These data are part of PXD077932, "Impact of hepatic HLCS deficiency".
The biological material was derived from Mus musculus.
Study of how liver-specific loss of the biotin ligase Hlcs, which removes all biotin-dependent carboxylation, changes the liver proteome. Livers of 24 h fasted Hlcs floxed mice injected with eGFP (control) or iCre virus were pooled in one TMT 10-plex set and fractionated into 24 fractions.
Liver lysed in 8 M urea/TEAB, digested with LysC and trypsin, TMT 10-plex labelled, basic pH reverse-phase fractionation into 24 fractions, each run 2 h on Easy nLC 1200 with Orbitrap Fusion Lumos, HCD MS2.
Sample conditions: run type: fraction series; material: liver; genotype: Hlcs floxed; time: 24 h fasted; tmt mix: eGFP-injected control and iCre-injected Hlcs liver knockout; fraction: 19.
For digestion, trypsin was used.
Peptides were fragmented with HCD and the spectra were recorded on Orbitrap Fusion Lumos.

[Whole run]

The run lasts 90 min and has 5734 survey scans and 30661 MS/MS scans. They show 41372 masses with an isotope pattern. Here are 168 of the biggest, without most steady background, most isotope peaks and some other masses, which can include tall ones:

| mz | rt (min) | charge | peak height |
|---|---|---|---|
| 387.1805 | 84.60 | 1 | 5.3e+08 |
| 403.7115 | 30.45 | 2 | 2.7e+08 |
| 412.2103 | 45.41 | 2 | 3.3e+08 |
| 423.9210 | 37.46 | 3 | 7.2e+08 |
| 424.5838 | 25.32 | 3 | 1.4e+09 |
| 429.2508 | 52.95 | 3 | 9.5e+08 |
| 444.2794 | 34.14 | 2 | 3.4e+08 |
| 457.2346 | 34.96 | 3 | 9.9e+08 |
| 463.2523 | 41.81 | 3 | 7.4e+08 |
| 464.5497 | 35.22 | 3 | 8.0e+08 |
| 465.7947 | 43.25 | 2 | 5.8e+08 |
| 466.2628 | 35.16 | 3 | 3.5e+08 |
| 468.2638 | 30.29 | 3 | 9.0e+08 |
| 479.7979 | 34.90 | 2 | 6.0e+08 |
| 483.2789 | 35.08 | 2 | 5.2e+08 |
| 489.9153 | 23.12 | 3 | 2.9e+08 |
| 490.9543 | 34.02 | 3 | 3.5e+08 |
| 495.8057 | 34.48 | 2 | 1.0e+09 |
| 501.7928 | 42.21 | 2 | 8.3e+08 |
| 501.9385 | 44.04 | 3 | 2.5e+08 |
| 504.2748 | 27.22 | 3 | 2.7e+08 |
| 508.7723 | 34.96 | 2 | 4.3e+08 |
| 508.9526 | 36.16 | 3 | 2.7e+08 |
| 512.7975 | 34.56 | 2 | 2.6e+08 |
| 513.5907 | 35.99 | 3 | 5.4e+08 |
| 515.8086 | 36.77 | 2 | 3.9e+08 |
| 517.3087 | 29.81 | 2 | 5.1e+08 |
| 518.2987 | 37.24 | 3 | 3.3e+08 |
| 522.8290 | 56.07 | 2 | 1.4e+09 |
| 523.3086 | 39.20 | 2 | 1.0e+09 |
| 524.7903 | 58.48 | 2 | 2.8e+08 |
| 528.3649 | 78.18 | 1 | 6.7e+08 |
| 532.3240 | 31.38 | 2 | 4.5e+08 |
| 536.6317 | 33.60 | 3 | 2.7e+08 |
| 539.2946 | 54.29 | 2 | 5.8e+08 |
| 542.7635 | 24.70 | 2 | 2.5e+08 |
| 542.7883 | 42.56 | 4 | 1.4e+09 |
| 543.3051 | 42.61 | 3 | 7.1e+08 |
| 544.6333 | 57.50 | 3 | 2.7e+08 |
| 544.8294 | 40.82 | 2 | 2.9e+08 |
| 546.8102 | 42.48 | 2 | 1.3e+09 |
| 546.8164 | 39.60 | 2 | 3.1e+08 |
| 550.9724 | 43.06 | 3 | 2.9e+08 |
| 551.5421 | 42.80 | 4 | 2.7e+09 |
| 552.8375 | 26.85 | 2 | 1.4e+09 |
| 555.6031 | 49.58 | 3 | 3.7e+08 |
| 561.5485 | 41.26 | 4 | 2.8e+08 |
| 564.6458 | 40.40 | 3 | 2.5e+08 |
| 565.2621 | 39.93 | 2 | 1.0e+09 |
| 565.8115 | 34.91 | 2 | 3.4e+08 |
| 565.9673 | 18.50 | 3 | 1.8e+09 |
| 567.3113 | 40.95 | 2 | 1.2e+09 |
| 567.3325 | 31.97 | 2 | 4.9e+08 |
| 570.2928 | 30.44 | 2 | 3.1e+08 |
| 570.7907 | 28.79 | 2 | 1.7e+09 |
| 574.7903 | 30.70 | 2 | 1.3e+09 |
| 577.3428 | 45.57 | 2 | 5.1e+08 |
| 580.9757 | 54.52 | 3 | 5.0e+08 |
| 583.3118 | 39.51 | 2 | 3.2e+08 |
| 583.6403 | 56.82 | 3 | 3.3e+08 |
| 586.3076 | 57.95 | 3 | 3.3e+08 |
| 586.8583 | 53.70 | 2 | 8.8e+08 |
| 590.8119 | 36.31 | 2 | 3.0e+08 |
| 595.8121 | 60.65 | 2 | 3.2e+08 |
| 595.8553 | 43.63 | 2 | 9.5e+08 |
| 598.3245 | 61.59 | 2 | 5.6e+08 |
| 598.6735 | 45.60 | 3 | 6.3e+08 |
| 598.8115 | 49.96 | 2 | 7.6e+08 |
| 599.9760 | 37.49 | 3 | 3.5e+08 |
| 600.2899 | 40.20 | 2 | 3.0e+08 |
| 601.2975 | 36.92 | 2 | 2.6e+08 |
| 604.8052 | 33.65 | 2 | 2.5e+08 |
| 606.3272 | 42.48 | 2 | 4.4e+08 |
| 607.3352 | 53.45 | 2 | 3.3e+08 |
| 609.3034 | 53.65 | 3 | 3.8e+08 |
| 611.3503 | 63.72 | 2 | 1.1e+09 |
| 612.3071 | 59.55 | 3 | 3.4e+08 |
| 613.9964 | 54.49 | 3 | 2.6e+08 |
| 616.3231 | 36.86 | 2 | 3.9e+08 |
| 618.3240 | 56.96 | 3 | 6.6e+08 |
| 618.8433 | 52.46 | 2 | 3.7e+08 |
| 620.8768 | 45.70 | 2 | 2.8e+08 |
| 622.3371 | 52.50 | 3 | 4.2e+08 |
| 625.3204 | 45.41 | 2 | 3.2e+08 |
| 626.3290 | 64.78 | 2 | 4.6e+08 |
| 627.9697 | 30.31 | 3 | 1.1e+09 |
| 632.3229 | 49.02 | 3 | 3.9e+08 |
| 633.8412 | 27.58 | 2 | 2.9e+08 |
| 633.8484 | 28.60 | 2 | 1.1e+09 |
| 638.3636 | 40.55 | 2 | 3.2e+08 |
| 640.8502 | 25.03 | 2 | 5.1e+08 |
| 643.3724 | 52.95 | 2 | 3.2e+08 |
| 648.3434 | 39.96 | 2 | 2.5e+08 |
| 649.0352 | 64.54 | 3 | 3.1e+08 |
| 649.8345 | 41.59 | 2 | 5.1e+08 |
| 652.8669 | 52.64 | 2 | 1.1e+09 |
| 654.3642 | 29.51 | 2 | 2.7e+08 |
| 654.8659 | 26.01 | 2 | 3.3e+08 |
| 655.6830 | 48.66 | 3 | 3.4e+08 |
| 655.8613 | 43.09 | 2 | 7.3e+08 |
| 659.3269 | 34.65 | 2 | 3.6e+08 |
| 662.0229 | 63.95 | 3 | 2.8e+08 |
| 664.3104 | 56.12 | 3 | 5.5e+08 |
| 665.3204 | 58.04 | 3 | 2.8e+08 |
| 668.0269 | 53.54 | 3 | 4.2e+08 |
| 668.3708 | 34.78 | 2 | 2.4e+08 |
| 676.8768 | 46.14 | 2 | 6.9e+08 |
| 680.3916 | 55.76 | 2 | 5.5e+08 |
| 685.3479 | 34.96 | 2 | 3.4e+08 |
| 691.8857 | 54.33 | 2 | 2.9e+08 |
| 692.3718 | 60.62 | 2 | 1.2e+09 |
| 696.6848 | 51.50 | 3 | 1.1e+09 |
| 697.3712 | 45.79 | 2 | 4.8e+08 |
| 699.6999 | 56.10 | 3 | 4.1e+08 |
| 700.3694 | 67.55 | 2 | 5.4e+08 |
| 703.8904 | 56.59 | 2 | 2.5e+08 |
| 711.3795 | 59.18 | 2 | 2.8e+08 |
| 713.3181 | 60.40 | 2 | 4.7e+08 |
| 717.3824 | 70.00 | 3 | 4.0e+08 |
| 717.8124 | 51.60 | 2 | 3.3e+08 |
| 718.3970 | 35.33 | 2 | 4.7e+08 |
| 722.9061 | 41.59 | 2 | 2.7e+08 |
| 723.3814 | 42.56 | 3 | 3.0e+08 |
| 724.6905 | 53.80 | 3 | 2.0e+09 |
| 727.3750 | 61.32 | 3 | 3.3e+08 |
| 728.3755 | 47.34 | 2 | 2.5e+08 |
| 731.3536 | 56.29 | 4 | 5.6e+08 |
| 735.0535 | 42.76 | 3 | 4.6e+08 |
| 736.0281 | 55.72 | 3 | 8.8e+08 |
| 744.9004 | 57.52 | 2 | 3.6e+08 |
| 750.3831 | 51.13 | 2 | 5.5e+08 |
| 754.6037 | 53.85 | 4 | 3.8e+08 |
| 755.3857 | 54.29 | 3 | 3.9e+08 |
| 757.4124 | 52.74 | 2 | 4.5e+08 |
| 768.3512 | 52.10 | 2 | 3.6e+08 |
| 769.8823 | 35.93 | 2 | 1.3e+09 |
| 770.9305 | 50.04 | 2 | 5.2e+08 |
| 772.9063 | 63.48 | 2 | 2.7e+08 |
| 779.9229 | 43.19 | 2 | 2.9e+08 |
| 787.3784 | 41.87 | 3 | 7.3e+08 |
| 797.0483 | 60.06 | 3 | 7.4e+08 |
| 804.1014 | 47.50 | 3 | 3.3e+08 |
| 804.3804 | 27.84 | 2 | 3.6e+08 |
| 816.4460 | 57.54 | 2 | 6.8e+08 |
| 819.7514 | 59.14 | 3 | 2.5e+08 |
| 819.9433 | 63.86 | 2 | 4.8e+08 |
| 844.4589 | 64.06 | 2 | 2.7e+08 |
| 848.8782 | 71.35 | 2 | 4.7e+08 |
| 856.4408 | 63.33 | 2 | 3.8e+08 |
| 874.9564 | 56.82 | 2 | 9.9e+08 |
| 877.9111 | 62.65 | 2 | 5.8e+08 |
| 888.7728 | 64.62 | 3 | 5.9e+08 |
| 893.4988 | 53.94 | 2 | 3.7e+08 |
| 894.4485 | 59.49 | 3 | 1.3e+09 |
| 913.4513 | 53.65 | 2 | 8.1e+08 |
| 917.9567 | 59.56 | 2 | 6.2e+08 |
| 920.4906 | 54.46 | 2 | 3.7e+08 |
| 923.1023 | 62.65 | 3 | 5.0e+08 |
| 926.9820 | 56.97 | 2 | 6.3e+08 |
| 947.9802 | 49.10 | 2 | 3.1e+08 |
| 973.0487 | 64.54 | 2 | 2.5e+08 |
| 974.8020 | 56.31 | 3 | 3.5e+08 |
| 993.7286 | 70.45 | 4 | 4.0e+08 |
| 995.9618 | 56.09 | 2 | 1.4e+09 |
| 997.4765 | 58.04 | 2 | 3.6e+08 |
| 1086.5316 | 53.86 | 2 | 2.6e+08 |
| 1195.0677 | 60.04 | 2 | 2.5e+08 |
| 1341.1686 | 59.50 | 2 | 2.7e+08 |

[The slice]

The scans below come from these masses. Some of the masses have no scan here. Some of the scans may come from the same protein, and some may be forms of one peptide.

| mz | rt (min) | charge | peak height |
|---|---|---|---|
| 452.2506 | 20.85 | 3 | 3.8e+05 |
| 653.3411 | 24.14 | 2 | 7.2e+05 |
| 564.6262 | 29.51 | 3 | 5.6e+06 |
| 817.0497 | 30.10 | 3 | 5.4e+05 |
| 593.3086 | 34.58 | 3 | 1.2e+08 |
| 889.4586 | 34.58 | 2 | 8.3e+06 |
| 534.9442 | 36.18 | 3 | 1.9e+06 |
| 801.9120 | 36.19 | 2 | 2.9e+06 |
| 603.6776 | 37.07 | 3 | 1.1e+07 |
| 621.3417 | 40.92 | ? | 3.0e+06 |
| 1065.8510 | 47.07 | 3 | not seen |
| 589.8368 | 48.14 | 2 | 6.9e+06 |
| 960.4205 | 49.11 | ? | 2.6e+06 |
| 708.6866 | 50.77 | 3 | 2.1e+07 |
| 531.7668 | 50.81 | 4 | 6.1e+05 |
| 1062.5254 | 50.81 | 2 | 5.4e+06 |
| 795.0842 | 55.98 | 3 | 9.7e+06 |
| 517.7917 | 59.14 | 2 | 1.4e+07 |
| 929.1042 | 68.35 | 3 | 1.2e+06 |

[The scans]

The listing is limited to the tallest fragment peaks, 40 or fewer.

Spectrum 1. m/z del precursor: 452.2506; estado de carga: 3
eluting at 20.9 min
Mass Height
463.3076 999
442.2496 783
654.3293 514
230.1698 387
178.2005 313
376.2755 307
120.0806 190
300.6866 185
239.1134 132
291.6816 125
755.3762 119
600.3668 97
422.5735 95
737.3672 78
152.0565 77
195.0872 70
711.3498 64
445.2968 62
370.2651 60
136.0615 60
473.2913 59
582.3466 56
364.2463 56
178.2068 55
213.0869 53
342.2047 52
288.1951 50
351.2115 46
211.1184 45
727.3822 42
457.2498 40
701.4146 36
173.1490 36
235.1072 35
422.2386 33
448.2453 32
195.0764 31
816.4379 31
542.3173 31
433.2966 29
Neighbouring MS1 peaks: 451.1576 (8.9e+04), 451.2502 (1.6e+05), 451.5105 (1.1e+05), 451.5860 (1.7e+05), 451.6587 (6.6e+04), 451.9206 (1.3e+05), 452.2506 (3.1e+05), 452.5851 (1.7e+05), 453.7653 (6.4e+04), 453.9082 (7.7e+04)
Candidate: [+229.1629]-PDPDTHSK[+229.1629] - firm
Peak identities:
y2 463.3076
b2 442.2496
b4 654.3293
tag ion 230.1698
y1 376.2755
y3 2+ 300.6866
TH internal 239.1134
y3-H2O 2+ 291.6816
b5 755.3762
y3 600.3668
b5-H2O 737.3672
y2-H2O 445.2968
DP internal 213.0869
y4-H2O 2+ 342.2047
y4 2+ 351.2115
TH-CO internal 211.1184
a5 727.3822
y6 2+ 457.2498
y4 701.4146
y6-H2O 2+ 448.2453
y5 816.4379

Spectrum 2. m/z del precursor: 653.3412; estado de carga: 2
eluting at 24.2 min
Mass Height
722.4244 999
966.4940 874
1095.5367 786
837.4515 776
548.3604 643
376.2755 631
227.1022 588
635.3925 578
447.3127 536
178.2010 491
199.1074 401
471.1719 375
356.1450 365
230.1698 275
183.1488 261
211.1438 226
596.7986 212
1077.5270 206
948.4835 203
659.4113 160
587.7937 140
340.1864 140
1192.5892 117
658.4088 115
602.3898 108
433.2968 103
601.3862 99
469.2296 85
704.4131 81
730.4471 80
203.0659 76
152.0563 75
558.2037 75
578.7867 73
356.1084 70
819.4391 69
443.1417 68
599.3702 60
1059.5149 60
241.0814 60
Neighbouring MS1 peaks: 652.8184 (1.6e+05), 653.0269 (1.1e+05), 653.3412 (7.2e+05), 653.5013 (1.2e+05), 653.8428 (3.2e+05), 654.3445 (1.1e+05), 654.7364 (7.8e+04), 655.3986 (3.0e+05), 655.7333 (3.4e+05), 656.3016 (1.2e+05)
Candidate: LPEEDSSTAK[+229.1629] - firm
Peak identities:
y5 722.4244
y7 966.4940
y8 1095.5367
y6 837.4515
y3 548.3604
y1 376.2755
PE internal 227.1022
y4 635.3925
y2 447.3127
PE-CO internal 199.1074
PEED internal 471.1719
PEE internal 356.1450
tag ion 230.1698
a2 183.1488
b2 211.1438
y9 2+ 596.7986
y8-H2O 1077.5270
y7-H2O 948.4835
y9-H2O 2+ 587.7937
b3 340.1864
y9 1192.5892
b4 469.2296
y5-H2O 704.4131
DS internal 203.0659
PEEDS internal 558.2037
y6-H2O 819.4391

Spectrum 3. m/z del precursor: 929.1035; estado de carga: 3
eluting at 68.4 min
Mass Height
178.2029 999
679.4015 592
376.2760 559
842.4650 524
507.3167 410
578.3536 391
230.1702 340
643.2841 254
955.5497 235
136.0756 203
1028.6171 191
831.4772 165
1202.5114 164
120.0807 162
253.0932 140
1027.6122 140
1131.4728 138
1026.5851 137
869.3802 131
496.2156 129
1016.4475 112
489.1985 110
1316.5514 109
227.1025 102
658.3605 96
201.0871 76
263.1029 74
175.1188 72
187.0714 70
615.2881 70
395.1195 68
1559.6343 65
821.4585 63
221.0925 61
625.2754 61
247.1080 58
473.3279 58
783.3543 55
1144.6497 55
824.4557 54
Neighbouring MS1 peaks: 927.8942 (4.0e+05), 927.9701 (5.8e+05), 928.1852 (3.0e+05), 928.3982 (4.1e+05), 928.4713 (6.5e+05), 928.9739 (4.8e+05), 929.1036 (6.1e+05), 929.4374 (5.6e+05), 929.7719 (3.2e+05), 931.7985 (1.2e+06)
Candidate: GSVHDFPEFDANQDAEALYTAMK[+229.1629] - firm
Peak identities:
y4 679.4015
y1 376.2760
y5 842.4650
y2 507.3167
y3 578.3536
tag ion 230.1702
b6 643.2841
y6 955.5497
immonium Y 136.0756
b11 1202.5114
immonium F 120.0807
HD internal 253.0932
b10 1131.4728
y7 1026.5851
b8 869.3802
b5 496.2156
b9 1016.4475
DFPE internal 489.1985
b12 1316.5514
PE internal 227.1025
AE internal 201.0871
DF internal 263.1029
DA internal 187.0714
a6 615.2881
b14 1559.6343
b6-H2O 625.2754
y5-H2O 824.4557

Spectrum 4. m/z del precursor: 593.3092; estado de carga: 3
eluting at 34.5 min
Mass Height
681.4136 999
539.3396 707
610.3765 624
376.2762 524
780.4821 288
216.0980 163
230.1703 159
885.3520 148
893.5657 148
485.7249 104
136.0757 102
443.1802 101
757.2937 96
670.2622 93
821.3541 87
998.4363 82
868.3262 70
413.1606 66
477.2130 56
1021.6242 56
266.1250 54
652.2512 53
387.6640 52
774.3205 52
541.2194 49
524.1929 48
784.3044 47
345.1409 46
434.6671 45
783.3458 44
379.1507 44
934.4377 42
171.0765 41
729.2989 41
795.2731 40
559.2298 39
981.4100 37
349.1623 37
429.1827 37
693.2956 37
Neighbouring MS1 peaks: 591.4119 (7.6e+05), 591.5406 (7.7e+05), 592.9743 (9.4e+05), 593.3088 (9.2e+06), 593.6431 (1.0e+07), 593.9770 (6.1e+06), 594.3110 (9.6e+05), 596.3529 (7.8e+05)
Candidate: TNEQM[+15.9949]HQLVAAYK[+229.1629] - good
Peak identities:
y4 681.4136
y2 539.3396
y3 610.3765
y1 376.2762
y5 780.4821
b2 216.0980
tag ion 230.1703
b7 885.3520
y6 893.5657
immonium Y 136.0757
b7 2+ 443.1802
b6 757.2937
b7-CH4SO 821.3541
b8 998.4363
b7-NH3 868.3262
QM[+15.9949]H internal 413.1606
y7 1021.6242
HQ internal 266.1250
QM[+15.9949]HQ internal 541.2194
b3 345.1409
b7-NH3 2+ 434.6671
b6 2+ 379.1507
b8-CH4SO 934.4377
a6 729.2989
b8-NH3 981.4100
b6-CH4SO 693.2956

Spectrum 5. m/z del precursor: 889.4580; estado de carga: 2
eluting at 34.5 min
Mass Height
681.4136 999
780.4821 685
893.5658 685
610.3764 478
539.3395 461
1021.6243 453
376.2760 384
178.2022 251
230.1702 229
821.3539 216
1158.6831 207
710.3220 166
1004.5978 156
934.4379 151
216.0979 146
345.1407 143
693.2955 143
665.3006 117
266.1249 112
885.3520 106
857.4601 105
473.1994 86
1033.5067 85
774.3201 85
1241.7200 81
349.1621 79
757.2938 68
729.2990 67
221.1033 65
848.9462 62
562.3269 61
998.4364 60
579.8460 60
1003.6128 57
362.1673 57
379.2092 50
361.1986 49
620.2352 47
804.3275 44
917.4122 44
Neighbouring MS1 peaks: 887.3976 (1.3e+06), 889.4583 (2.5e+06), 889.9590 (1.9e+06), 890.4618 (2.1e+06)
The same neutral mass as scan 4, at another charge and at about the same time. The peaks in common include that scan's b8, y1, y2, y3, y4, y5, y6 and y7.
Candidate: TNEQM[+15.9949]HQLVAAYK[+229.1629] - firm
Peak identities:
y4 681.4136
y5 780.4821
y6 893.5658
y3 610.3764
y2 539.3395
y7 1021.6243
y1 376.2760
tag ion 230.1702
b7-CH4SO 821.3539
y8 1158.6831
y7-NH3 1004.5978
b8-CH4SO 934.4379
b2 216.0979
b3 345.1407
b6-CH4SO 693.2955
HQ internal 266.1249
b7 885.3520
prec-CH4SO 2+ 857.4601
b4 473.1994
b9-CH4SO 1033.5067
y9-CH4SO 1241.7200
b6 757.2938
a6 729.2990
b8 998.4364
y8 2+ 579.8460
HQL internal 379.2092
b5 620.2352

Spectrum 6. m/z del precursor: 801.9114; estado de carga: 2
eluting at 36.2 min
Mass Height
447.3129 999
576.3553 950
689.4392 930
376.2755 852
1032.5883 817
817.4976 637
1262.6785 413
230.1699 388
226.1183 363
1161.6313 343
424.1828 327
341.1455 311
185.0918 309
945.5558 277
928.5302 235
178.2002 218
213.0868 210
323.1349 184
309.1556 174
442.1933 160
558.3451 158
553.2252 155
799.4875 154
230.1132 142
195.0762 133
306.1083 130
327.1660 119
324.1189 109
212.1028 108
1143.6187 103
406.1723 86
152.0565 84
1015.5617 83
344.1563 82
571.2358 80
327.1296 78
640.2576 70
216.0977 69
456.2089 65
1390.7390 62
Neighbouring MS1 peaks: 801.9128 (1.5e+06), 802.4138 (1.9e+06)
Candidate: DPQTESQQLEAK[+229.1629] - firm
Peak identities:
y2 447.3129
y3 576.3553
y4 689.4392
y1 376.2755
y7 1032.5883
y5 817.4976
y9 1262.6785
tag ion 230.1699
PQ internal 226.1183
y8 1161.6313
b4-H2O 424.1828
b3 341.1455
a2 185.0918
y6 945.5558
y6-NH3 928.5302
b2 213.0868
b3-H2O 323.1349
PQT-H2O internal 309.1556
b4 442.1933
y3-H2O 558.3451
b5-H2O 553.2252
y5-H2O 799.4875
QT internal 230.1132
b2-H2O 195.0762
PQT internal 327.1660
b3-NH3 324.1189
QT-H2O internal 212.1028
y8-H2O 1143.6187
y7-NH3 1015.5617
SQQ internal 344.1563
b5 571.2358
b6-H2O 640.2576
SQ internal 216.0977
PQTE internal 456.2089
y10 1390.7390

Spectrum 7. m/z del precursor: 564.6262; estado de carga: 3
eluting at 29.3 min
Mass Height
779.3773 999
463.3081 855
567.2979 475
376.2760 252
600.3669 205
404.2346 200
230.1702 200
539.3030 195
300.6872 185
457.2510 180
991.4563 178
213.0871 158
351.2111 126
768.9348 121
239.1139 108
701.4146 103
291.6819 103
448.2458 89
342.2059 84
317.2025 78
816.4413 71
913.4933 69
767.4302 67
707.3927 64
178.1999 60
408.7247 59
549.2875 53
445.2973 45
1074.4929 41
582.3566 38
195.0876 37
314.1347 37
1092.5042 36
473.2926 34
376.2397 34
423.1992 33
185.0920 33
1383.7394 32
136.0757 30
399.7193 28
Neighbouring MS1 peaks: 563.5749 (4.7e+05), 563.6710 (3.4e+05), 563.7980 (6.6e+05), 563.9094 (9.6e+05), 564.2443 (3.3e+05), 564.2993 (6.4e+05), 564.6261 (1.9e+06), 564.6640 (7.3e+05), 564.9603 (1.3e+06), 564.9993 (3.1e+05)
Against scan 1, this peptide measures about 337.13 Da heavier. The peaks in common include that scan's y1, y2, y3, y3 2+, y4, y4 2+, y5 and y6 2+. Moved by the same mass: scan 1's b2 to 779.3773 (b5 here), b4 to 991.4563 (b7 here), b5 to 1092.5042 (b8 here).
Candidate: [+229.1629]-SSYPDPDTHSK[+229.1629] - firm
Peak identities:
b5 779.3773
y2 463.3081
b3 567.2979
y1 376.2760
y3 600.3669
b2 404.2346
tag ion 230.1702
a3 539.3030
y3 2+ 300.6872
y6 2+ 457.2510
b7 991.4563
PD internal 213.0871
y4 2+ 351.2111
TH internal 239.1139
y4 701.4146
y3-H2O 2+ 291.6819
y6-H2O 2+ 448.2458
y4-H2O 2+ 342.2059
b1 317.2025
y5 816.4413
y6 913.4933
y5 2+ 408.7247
b3-H2O 549.2875
y2-H2O 445.2973
b8-H2O 1074.4929
y3-H2O 582.3566
PDT internal 314.1347
b8 1092.5042
a2 376.2397
PD-CO internal 185.0920
immonium Y 136.0757
y5-H2O 2+ 399.7193

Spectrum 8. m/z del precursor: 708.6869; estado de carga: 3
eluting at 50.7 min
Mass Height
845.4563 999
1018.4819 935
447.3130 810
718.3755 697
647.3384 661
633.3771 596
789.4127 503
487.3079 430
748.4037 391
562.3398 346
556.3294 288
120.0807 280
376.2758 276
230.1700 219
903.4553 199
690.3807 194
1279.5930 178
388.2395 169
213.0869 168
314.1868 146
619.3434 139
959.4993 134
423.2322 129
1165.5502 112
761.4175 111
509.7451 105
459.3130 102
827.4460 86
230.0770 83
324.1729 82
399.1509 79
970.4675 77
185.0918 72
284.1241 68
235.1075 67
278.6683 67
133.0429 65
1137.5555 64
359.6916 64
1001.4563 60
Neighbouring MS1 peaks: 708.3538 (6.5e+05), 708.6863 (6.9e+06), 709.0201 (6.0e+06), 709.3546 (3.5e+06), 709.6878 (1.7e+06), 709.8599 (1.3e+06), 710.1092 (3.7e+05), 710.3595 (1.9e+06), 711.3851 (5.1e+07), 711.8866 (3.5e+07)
Candidate: [+229.1629]-GTVC[+57.0215]AANDFNPDADAK[+229.1629] - firm
Peak identities:
y6 845.4563
b8 1018.4819
y2 447.3130
b5 718.3755
b4 647.3384
y4 633.3771
b6 789.4127
b3 487.3079
y5 748.4037
y3 562.3398
immonium F 120.0807
y1 376.2758
tag ion 230.1700
b7 903.4553
a5 690.3807
b10 1279.5930
b2 388.2395
PD internal 213.0869
a4 619.3434
y7 959.4993
y6 2+ 423.2322
b9 1165.5502
a6 761.4175
a3 459.3130
y6-H2O 827.4460
ND internal 230.0770
PDAD internal 399.1509
PD-CO internal 185.0918
PDA internal 284.1241
immonium C(cam) 133.0429
a9 1137.5555
b8-NH3 1001.4563

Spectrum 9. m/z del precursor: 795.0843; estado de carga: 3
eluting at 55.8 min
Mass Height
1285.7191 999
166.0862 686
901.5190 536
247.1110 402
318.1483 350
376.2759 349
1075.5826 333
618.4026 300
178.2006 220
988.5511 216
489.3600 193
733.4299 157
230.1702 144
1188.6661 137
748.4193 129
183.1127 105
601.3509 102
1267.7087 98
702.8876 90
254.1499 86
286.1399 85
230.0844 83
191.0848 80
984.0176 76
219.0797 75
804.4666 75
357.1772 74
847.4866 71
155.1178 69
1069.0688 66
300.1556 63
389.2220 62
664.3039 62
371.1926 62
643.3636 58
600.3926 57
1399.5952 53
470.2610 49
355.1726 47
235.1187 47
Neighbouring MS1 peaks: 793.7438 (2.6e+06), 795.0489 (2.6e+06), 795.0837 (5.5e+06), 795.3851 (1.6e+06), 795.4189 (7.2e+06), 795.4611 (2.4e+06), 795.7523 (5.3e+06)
Candidate: VM[+15.9949]AVDALASSHPLSSPADEIK[+229.1629] - firm
Peak identities:
y10 1285.7191
y6 901.5190
b2 247.1110
b3 318.1483
y1 376.2759
y8 1075.5826
y3 618.4026
y7 988.5511
y2 489.3600
y4 733.4299
tag ion 230.1702
y9 1188.6661
b2-CH4SO 183.1127
y10-H2O 1267.7087
y11-H2O 2+ 702.8876
b3-CH4SO 254.1499
AVD internal 286.1399
M[+15.9949]A-CO internal 191.0848
y17 2+ 984.0176
M[+15.9949]A internal 219.0797
y5 804.4666
AVDA internal 357.1772
y19 2+ 1069.0688
DAL internal 300.1556
DALA internal 371.1926
y10 2+ 643.3636
y3-H2O 600.3926
HP internal 235.1187

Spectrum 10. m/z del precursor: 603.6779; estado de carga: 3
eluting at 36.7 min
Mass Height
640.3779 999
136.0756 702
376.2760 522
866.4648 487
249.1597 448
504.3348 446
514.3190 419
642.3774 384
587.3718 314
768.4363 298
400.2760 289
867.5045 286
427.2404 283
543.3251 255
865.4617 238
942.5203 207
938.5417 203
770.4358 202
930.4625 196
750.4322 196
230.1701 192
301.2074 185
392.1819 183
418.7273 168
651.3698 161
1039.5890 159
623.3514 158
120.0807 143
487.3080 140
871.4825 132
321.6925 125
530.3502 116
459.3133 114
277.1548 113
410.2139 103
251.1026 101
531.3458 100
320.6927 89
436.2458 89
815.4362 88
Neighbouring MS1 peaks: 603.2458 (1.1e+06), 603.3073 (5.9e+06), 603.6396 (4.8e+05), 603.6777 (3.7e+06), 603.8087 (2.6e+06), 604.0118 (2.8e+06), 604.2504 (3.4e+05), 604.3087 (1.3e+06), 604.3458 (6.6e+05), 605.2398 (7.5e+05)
Candidate: [+229.1629]-AVNQQTAVQPPATVR - firm
Peak identities:
y6 640.3779
b3 514.3190
b4 642.3774
y7 768.4363
b2 400.2760
y8 867.5045
y5 543.3251
b7 942.5203
y9 938.5417
b5 770.4358
y7-H2O 750.4322
tag ion 230.1701
b1 301.2074
y10 1039.5890
y6-NH3 623.3514
b6 871.4825
y6 2+ 320.6927

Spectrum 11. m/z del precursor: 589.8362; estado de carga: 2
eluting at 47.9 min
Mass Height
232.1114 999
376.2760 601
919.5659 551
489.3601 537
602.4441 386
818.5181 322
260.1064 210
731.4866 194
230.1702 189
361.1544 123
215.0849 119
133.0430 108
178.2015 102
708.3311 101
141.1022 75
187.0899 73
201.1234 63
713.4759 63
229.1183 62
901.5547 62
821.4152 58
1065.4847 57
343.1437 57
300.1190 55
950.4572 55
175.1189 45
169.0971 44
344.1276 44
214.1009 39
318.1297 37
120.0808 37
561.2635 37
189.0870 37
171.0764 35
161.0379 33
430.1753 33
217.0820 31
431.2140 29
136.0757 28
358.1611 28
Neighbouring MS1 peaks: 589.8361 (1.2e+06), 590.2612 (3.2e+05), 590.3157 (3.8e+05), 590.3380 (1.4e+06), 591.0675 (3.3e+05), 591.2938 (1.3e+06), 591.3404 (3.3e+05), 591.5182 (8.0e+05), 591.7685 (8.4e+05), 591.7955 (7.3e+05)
Candidate: NM[+15.9949]VSEILK[+229.1629] - firm
Peak identities:
y1 376.2760
y2 489.3601
y3 602.4441
y5 818.5181
y4 731.4866
tag ion 230.1702
b3 361.1544
y4-H2O 713.4759
b3-H2O 343.1437
b3-NH3 344.1276
SE-CO internal 189.0870
b4-H2O 430.1753
SE internal 217.0820

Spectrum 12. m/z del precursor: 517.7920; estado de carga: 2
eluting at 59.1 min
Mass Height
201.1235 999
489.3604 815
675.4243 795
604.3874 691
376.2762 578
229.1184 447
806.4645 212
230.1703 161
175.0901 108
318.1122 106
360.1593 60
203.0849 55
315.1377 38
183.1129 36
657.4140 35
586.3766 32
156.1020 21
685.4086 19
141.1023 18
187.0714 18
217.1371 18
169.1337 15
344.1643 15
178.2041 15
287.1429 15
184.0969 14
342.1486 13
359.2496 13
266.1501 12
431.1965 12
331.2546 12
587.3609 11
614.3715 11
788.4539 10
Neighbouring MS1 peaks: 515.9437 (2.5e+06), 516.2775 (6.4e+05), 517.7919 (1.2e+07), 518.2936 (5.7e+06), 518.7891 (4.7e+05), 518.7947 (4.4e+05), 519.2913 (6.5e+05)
Candidate: DLMADLK[+229.1629] - firm
Peak identities:
a2 201.1235
y2 489.3604
y4 675.4243
y3 604.3874
y1 376.2762
b2 229.1184
y5 806.4645
tag ion 230.1703
MA-CO internal 175.0901
MAD internal 318.1122
b3 360.1593
MA internal 203.0849
y4-H2O 657.4140
y3-H2O 586.3766
AD internal 187.0714
b3-H2O 342.1486
y1-NH3 359.2496
b4 431.1965
y3-NH3 587.3609
y5-H2O 788.4539

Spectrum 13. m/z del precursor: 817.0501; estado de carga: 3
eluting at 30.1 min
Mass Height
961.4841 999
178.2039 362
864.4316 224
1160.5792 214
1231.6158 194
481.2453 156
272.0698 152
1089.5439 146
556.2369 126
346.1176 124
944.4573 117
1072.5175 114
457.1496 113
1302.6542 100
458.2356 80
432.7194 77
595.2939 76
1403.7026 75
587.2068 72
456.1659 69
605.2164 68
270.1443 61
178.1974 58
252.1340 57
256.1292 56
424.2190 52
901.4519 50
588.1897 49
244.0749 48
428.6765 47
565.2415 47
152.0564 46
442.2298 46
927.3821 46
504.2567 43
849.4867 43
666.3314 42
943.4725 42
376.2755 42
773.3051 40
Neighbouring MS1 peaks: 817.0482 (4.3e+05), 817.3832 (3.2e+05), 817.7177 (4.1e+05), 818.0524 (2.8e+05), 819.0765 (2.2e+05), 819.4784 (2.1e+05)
Candidate: QC[+57.0215]GQMPATATTAAAQPPTAHGPER - firm
Peak identities:
y9 961.4841
y8 864.4316
y11 1160.5792
y12 1231.6158
y9 2+ 481.2453
b2-NH3 272.0698
y10 1089.5439
b3 346.1176
y9-NH3 944.4573
y10-NH3 1072.5175
b4-NH3 457.1496
y13 1302.6542
y4 458.2356
y8 2+ 432.7194
y5 595.2939
y14 1403.7026
b5-H2O 587.2068
b4-H2O 456.1659
b5 605.2164
PAT internal 270.1443
PAT-H2O internal 252.1340
QPPT internal 424.2190
b5-NH3 588.1897
PATAT internal 442.2298
b9-H2O 927.3821
PPTAH internal 504.2567
y6 666.3314
y9-H2O 943.4725
b7 773.3051

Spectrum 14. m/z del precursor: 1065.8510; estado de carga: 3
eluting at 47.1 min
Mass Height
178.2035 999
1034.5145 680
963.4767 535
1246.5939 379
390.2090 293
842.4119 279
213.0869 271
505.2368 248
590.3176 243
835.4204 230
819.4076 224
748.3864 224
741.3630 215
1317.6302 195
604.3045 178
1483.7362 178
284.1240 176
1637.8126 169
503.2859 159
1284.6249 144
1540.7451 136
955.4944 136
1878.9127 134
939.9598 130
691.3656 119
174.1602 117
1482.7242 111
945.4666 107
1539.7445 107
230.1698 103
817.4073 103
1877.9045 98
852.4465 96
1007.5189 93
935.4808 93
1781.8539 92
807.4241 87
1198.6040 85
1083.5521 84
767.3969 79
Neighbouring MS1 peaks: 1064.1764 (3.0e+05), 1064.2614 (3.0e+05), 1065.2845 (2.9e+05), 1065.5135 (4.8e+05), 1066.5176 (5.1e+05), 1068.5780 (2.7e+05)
Candidate: [+229.1629]-C[+57.0215]LSTGSQAPDAPSGPGPTSNQLTHVDSAGR picked at isotope +1 - firm
Peak identities:
b8 1034.5145
b7 963.4767
b10 1246.5939
y4 390.2090
y8 842.4119
PD internal 213.0869
y5 505.2368
b3 590.3176
b6 835.4204
b5 748.3864
y7 741.3630
b11 1317.6302
y6 604.3045
y14 iso1 1483.7362
APD internal 284.1240
b2 503.2859
y12 1284.6249
y15 iso1 1540.7451
y9 955.4944
y19 iso1 1878.9127
b4 691.3656
y14 1482.7242
b7-H2O 945.4666
y15 1539.7445
tag ion 230.1698
b6-H2O 817.4073
y19 1877.9045
a7 935.4808
a6 807.4241
y10 1083.5521

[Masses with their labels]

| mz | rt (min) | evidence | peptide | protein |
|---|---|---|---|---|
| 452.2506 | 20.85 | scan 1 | [+229.1629]-PDPDTHSK[+229.1629] | Mocs1 |
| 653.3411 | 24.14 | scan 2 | LPEEDSSTAK[+229.1629] | Mocs1 |
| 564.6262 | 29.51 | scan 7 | [+229.1629]-SSYPDPDTHSK[+229.1629] | Mocs1 |
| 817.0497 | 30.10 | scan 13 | QC[+57.0215]GQMPATATTAAAQPPTAHGPER | Bag3 |
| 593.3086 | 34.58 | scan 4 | TNEQM[+15.9949]HQLVAAYK[+229.1629] | Anxa6 |
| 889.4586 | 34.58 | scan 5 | TNEQM[+15.9949]HQLVAAYK[+229.1629] | Anxa6 |
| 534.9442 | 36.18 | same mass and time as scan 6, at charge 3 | DPQTESQQLEAK[+229.1629] | Bag3 |
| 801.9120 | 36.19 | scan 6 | DPQTESQQLEAK[+229.1629] | Bag3 |
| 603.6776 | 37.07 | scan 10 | [+229.1629]-AVNQQTAVQPPATVR | Anpep |
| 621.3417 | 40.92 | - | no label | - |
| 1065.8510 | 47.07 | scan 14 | [+229.1629]-C[+57.0215]LSTGSQAPDAPSGPGPTSNQLTHVDSAGR picked at isotope +1 | Mocs1 |
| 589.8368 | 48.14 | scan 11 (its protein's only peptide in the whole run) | NM[+15.9949]VSEILK[+229.1629] | Crybg3 (rests on one peptide) |
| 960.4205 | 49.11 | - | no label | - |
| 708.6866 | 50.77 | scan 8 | [+229.1629]-GTVC[+57.0215]AANDFNPDADAK[+229.1629] | Anxa6 |
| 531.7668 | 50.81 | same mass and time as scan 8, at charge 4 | [+229.1629]-GTVC[+57.0215]AANDFNPDADAK[+229.1629] | Anxa6 |
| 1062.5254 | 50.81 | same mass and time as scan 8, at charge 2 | [+229.1629]-GTVC[+57.0215]AANDFNPDADAK[+229.1629] | Anxa6 |
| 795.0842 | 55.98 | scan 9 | VM[+15.9949]AVDALASSHPLSSPADEIK[+229.1629] | Anpep |
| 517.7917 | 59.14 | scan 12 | DLMADLK[+229.1629] | Anxa6 |
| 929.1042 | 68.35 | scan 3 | GSVHDFPEFDANQDAEALYTAMK[+229.1629] | Anxa6 |

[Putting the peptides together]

- Scans 1, 2, 7 and 14: 4 peptides of Molybdenum cofactor biosynthesis protein 1 (Mocs1, Q5RKZ7). These scans cover residues 281-290 and 450-490 of its 636 residues.
- Scans 3, 4, 5, 8 and 12: 4 peptides of Annexin A6 (Anxa6, P14824). These scans cover residues 12-34, 123-135, 355-370 and 412-418 of its 673 residues.
- Scans 6 and 13: 2 peptides of BAG family molecular chaperone regulator 3 (Bag3, Q9JLV1). These scans cover residues 153-176 and 546-557 of its 577 residues.
- Scans 9 and 10: 2 peptides of Aminopeptidase N (Anpep, P97449). These scans cover residues 442-462 and 523-537 of its 966 residues.